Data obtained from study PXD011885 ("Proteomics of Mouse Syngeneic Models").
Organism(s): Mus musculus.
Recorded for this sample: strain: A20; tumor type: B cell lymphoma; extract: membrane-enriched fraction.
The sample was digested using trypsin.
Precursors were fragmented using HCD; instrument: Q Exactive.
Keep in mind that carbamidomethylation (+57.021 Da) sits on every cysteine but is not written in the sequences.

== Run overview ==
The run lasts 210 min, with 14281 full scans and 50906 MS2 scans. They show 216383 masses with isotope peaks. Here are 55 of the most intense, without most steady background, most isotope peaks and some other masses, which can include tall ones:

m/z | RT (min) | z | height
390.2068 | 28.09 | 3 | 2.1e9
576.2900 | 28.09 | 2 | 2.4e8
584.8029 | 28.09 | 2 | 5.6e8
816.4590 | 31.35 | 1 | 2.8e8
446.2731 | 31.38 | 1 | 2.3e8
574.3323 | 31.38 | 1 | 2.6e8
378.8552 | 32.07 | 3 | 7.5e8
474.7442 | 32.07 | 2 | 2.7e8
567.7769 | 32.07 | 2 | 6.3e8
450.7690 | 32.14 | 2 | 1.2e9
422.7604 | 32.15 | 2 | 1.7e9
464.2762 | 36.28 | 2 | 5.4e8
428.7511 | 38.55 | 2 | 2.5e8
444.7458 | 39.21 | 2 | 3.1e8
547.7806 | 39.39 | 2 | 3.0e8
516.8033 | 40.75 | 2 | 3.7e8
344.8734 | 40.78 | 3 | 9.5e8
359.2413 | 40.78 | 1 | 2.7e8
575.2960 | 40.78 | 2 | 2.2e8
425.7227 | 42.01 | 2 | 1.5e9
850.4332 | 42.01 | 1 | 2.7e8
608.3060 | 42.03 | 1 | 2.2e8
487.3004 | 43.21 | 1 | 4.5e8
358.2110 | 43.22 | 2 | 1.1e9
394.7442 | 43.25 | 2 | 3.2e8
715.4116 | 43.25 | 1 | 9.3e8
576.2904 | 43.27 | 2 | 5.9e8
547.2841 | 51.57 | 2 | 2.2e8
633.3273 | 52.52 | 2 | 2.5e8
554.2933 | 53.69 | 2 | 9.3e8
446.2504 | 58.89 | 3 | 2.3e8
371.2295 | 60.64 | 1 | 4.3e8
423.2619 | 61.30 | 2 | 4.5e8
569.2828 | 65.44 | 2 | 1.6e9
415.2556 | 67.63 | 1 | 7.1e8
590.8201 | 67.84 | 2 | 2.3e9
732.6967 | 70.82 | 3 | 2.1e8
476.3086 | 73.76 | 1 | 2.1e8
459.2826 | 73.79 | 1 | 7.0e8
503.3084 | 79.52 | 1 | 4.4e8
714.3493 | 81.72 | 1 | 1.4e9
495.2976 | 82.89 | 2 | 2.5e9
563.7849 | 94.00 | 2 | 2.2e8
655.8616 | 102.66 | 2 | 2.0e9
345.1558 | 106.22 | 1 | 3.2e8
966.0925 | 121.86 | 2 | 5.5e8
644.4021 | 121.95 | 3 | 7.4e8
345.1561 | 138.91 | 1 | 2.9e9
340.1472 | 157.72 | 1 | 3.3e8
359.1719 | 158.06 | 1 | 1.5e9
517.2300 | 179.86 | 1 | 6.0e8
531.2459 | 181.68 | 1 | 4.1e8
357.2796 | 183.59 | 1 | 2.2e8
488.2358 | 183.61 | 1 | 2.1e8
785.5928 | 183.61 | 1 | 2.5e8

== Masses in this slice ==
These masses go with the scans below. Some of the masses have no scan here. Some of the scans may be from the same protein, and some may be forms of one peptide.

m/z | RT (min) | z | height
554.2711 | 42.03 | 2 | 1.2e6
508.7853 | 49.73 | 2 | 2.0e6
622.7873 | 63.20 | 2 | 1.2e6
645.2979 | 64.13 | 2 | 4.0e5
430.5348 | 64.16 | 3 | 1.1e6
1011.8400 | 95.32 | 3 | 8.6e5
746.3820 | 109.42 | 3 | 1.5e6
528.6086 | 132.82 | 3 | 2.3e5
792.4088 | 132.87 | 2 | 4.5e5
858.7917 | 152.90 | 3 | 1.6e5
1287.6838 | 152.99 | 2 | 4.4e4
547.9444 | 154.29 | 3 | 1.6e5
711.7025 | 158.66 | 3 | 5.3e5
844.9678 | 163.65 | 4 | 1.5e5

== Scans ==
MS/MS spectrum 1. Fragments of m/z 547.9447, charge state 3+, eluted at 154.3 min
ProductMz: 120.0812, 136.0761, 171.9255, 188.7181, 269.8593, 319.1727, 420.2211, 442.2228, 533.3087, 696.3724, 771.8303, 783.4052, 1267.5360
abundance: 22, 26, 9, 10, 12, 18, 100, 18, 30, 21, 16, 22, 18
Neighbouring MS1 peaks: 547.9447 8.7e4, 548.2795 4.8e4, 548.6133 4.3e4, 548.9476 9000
Peptide call: GSKFIKWDEEASSR with an M+2 precursor (confidence 55%)
Fragment assignments: b4 420.2211, b5 533.3087, imm(F) 120.0812

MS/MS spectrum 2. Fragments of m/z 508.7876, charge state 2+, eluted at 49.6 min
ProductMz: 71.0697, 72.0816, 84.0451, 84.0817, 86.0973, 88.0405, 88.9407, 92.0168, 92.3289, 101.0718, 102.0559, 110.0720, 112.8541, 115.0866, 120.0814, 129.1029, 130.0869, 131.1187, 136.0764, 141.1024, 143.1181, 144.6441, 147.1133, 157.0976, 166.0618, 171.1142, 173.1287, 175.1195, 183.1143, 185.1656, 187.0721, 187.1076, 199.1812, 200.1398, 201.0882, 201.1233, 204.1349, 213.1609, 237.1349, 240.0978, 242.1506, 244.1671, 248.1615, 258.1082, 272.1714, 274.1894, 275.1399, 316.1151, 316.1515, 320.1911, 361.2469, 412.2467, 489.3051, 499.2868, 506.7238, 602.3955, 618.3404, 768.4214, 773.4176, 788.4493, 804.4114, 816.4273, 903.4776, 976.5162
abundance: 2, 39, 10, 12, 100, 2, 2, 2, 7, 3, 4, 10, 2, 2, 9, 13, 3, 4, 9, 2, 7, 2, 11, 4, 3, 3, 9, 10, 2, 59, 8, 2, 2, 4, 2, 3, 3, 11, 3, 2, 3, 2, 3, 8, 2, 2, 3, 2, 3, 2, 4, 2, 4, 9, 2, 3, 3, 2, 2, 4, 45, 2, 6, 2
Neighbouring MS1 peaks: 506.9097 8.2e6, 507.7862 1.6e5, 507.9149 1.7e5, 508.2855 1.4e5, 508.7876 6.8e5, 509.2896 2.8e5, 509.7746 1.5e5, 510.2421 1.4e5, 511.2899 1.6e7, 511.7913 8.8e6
Peptide call: LVGEEQLTK (confidence 99%)
Fragment assignments: imm(L/I) 86.0973, a2 185.1656, y7 804.4114, imm(V) 72.0816, y1-H2O 129.1029, imm(K-NH3) 84.0817, y1 147.1133, b2 213.1609, imm(E-H2O) 84.0451, GE internal 187.0721, EQ internal 258.1082, y8 903.4776, imm(E) 102.0559, VG internal 157.0976, y3 361.2469, y4 489.3051, y1-NH3 130.0869, imm(Q) 101.0718, y2 248.1615, QL internal 242.1506, GEE internal 316.1151, EQ-H2O internal 240.0978

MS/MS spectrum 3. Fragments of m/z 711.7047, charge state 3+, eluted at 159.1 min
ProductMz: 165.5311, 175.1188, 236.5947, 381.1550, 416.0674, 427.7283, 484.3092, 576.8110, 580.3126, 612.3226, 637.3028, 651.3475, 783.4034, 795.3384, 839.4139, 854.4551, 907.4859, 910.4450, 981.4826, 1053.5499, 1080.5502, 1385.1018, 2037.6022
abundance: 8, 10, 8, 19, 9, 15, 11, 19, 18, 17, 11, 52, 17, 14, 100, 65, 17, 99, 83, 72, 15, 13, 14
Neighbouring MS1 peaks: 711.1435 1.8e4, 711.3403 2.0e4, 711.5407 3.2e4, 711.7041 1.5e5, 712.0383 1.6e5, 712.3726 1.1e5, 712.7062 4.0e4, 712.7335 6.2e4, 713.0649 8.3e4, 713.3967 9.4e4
Peptide call: LPNLVDMAAQVAAGMAYIER (confidence 90%)
Fragment assignments: y7 839.4139, y8 910.4450, y9 981.4826, b10 1053.5499, b8 854.4551, y5 651.3475, y4 580.3126, b9-H2O 907.4859, b7 783.4034, y10 1080.5502, y1 175.1188

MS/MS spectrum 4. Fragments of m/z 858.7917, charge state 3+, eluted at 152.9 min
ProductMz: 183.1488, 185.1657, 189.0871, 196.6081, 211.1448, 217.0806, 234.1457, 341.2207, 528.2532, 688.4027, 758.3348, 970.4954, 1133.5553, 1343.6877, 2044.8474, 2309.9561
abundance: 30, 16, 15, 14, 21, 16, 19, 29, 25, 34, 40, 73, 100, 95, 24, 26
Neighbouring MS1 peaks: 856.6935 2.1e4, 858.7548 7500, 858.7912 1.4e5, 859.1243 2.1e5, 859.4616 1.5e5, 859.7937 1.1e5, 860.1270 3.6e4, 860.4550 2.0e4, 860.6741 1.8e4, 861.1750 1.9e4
Peptide call: LVQLYAVVSEEPIYIVTEYMSK (confidence 90%)
Fragment assignments: y9 1133.5553, y11 1343.6877, y8 970.4954, y6 758.3348, b6 688.4027, PI-CO internal 183.1488, b3 341.2207, y4 528.2532, PI internal 211.1448, y2 234.1457, SE internal 217.0806, a2 185.1657, SE-CO internal 189.0871

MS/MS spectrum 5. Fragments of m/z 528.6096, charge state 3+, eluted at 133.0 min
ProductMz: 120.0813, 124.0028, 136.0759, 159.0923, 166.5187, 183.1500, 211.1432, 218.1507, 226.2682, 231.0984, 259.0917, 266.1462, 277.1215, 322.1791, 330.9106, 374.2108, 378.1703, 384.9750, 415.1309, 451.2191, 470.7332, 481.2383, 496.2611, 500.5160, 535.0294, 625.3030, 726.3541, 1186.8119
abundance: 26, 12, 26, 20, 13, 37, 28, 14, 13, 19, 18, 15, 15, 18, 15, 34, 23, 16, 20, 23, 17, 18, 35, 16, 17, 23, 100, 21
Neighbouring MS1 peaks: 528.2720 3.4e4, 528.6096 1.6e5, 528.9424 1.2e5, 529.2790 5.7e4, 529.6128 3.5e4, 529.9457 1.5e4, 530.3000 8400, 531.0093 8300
Peptide call: EEPIYIITEFMAK (confidence 90%)
Fragment assignments: y6 726.3541, PI-CO internal 183.1500, y4 496.2611, PIY internal 374.2108, PI internal 211.1432, imm(F) 120.0813, imm(Y) 136.0759, TEF internal 378.1703, y5 625.3030, b4-H2O 451.2191, a2 231.0984, b2 259.0917, EF internal 277.1215, y2 218.1507

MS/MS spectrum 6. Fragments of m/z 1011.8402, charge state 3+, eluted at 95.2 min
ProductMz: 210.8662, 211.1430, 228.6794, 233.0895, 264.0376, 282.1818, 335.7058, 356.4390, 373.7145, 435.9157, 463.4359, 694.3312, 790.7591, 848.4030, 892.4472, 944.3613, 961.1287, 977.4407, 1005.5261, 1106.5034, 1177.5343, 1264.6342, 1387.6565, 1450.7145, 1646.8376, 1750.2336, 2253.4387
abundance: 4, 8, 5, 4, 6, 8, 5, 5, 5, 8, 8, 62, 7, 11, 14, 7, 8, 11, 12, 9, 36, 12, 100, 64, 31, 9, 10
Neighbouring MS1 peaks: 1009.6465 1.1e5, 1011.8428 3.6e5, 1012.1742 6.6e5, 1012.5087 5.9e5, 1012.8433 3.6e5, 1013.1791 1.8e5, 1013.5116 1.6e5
Peptide call: SVVSDAPVHITASGEPVPIAEESEELDQK (confidence 90%)
Fragment assignments: y12 1387.6565, b15 1450.7145, y12²⁺ 694.3312, y10 1177.5343, b17 1646.8376, b9 892.4472, b10 1005.5261, b13 1264.6342, y8 977.4407, y7 848.4030, y9 1106.5034, PI internal 211.1430, PIA internal 282.1818

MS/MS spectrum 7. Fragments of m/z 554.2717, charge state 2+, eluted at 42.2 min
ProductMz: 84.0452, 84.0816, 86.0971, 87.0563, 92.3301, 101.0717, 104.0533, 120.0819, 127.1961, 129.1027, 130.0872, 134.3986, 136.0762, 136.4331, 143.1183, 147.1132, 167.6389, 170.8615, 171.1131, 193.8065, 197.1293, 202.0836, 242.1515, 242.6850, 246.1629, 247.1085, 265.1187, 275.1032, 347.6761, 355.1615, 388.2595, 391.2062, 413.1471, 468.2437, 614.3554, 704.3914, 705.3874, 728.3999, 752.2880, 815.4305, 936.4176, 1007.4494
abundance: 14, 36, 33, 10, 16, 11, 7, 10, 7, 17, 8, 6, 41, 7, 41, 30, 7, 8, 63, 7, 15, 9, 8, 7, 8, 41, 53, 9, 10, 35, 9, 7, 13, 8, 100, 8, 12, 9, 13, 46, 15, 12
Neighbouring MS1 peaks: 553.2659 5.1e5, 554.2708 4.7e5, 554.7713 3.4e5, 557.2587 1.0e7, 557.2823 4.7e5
Peptide call: EYSNPEQIK (confidence 99%)
Fragment assignments: y5 614.3554, a2 265.1187, y7 815.4305, imm(Y) 136.0762, imm(K-NH3) 84.0816, PEQ internal 355.1615, imm(L/I) 86.0971, y1 147.1132, y1-H2O 129.1027, imm(E-H2O) 84.0452, imm(Q) 101.0717, imm(N) 87.0563, SN internal 202.0836, y6 728.3999, y3 388.2595, b2-H2O 275.1032, QI internal 242.1515, y1-NH3 130.0872

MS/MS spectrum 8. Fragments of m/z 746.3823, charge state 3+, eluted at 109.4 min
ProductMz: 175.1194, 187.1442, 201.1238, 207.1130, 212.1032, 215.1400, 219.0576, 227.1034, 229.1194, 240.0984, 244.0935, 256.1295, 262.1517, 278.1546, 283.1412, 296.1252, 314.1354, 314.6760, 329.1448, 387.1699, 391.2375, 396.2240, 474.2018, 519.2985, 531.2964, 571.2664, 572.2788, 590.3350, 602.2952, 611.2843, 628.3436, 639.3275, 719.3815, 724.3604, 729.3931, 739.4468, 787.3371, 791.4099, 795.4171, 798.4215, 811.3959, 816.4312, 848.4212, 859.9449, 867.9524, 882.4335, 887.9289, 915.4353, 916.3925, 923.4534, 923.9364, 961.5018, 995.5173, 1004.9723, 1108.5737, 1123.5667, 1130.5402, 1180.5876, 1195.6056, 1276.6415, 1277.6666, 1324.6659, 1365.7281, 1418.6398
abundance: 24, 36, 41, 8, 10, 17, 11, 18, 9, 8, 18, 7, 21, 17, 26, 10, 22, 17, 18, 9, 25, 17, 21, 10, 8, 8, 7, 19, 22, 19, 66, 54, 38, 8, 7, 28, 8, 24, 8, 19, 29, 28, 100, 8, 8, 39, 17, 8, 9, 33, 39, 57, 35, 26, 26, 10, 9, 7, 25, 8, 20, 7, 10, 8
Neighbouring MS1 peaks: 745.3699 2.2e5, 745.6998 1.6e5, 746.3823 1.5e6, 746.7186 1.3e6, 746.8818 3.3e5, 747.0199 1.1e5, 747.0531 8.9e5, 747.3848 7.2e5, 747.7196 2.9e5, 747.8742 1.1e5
Peptide call: TLKPGTMSPESFLEEAQIMK (confidence 98%)
Fragment assignments: y7 848.4212, y8 961.5018, y6 719.3815, a2 187.1442, b8 816.4312, y9 1108.5737, y10 1195.6056, y3 391.2375, SPE internal 314.1354, PGTMS internal 474.2018, y5 590.3350, b8-H2O 798.4215, EAQ internal 329.1448, y2 278.1546, b2 215.1400, y4 519.2985, SPE-H2O internal 296.1252, PGTM internal 387.1699, b17-NH3²⁺ 915.4353, b7 729.3931, PGT internal 256.1295

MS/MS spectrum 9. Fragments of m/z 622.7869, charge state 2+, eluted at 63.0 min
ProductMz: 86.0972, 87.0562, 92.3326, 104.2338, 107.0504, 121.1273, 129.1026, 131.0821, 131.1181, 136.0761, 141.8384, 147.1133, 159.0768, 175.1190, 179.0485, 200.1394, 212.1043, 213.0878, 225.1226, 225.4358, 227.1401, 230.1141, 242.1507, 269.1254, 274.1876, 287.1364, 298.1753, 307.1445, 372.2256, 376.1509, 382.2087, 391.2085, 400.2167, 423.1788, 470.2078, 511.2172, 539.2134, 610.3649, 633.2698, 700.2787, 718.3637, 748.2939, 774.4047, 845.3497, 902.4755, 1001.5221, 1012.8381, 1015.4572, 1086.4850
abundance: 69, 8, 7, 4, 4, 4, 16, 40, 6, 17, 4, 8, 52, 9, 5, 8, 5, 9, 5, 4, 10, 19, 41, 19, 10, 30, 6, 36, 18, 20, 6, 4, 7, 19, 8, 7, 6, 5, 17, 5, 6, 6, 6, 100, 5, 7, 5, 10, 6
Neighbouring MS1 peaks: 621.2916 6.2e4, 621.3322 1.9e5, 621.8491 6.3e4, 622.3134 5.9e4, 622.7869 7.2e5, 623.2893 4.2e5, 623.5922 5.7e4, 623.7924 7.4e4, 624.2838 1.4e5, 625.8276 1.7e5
Peptide call: SAAGLPDYYCK (confidence 99%)
Fragment assignments: y6 845.3497, imm(L/I) 86.0972, b2 159.0768, AGL internal 242.1507, a2 131.0821, y2 307.1445, b4 287.1364, PDY internal 376.1509, b3 230.1141, b4-H2O 269.1254, y6²⁺ 423.1788, a5 372.2256, imm(Y) 136.0761, y4 633.2698, y1-H2O 129.1026, y8 1015.4572, PD internal 213.0878, y1 147.1133, y3 470.2078, b5 400.2167, y9 1086.4850, b5-H2O 382.2087, y5 748.2939, PDYY internal 539.2134, b3-H2O 212.1043

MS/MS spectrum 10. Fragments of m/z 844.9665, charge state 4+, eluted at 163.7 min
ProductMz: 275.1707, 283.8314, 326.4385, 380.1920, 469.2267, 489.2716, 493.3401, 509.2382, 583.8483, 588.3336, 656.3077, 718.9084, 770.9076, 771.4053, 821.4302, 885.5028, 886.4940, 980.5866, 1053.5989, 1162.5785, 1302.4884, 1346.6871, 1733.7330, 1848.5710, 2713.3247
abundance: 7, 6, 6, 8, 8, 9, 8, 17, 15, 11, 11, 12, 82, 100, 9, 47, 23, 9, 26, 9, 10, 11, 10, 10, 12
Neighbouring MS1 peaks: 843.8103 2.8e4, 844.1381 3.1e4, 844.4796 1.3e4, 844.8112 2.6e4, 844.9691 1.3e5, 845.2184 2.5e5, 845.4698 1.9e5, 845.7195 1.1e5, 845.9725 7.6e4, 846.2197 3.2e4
Peptide call: LGLAEQSVLAALAQAVSLTPPGQEFPTVVVDAGK (confidence 60%)
Fragment assignments: y15²⁺ iso1 771.4053, y15²⁺ 770.9076, y9 885.5028, b11 1053.5989, PPGQE internal 509.2382, y13 1346.6871, PPGQEF internal 656.3077, y6 588.3336, y5 489.2716, y16²⁺ 821.4302, PPGQ internal 380.1920, y3 275.1707

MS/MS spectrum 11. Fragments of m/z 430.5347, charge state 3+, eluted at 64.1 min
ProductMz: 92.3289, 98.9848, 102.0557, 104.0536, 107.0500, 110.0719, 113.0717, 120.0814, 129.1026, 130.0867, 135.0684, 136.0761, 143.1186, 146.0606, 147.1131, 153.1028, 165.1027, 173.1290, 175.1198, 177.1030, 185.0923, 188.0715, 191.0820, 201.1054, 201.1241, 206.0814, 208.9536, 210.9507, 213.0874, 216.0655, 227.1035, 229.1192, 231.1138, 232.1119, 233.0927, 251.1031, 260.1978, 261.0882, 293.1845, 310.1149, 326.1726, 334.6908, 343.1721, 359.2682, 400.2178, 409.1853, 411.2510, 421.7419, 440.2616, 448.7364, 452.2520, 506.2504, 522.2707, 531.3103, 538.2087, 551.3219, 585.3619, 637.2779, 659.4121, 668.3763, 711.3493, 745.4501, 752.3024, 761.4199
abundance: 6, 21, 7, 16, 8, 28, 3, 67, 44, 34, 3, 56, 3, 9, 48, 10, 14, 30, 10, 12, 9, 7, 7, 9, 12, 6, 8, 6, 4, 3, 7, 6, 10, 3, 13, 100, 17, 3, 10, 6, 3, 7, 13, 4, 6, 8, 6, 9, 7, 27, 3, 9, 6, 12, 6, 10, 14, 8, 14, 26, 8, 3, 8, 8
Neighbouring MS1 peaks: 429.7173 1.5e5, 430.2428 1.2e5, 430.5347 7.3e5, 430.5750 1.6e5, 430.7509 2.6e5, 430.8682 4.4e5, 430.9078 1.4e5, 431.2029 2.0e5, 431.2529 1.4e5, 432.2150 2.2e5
Peptide call: DYDPMHGDVIK (confidence 99%)
Fragment assignments: a2 251.1031, imm(Y) 136.0761, y1 147.1131, y1-H2O 129.1026, y1-NH3 130.0867, imm(H) 110.0719, y8²⁺ 448.7364, y6 668.3763, y2 260.1978, imm(M) 104.0536, y5 531.3103, y9²⁺ 506.2504, DP-CO internal 185.0923, PMHGDV internal 637.2779, HGDV internal 409.1853, y6²⁺ 334.6908, PMHGD internal 538.2087, y7²⁺ 400.2178, HGD internal 310.1149, DP internal 213.0874, y3 359.2682, y6-NH3²⁺ 326.1726, b2-H2O 261.0882

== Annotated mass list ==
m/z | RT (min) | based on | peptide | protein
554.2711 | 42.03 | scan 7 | EYSNPEQIK | Chd1
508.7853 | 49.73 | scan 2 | LVGEEQLTK | Atxn10
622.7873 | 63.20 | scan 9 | SAAGLPDYYCK | Chd1
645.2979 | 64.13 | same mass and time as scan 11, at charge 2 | DYDPMHGDVIK | Lyn
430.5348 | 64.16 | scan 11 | DYDPMHGDVIK | Lyn
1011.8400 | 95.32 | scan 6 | SVVSDAPVHITASGEPVPIAEESEELDQK | Chd1
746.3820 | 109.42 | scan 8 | TLKPGTMSPESFLEEAQIMK | Fyn
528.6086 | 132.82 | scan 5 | EEPIYIITEFMAK | Lyn
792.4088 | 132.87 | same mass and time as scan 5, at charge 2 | EEPIYIITEFMAK | Lyn
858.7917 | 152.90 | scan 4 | LVQLYAVVSEEPIYIVTEYMSK | Fyn
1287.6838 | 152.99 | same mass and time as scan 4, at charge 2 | LVQLYAVVSEEPIYIVTEYMSK | Fyn
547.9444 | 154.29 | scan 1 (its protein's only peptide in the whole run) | GSKFIKWDEEASSR with an M+2 precursor (uncertain) | Plcb3, if the peptide is right (rests on one peptide)
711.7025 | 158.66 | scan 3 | LPNLVDMAAQVAAGMAYIER | Fyn
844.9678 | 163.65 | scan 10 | LGLAEQSVLAALAQAVSLTPPGQEFPTVVVDAGK (uncertain) | Lig1, if the peptide is right

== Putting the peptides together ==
- Scans 3, 4 and 8: 3 peptides of Tyrosine-protein kinase Fyn (Fyn, P39688). These scans cover residues 300-319, 326-347 and 364-383 of its 537 residues.
- Scans 5 and 11: 2 peptides of Tyrosine-protein kinase Lyn (Lyn, P25911). These scans cover residues 171-181 and 312-324 of its 512 residues.
- Scans 6, 7 and 9: 3 peptides of Chromodomain-helicase-DNA-binding protein 1 (Chd1, P40201). These scans cover residues 400-410, 1384-1412 and 1464-1472 of its 1711 residues.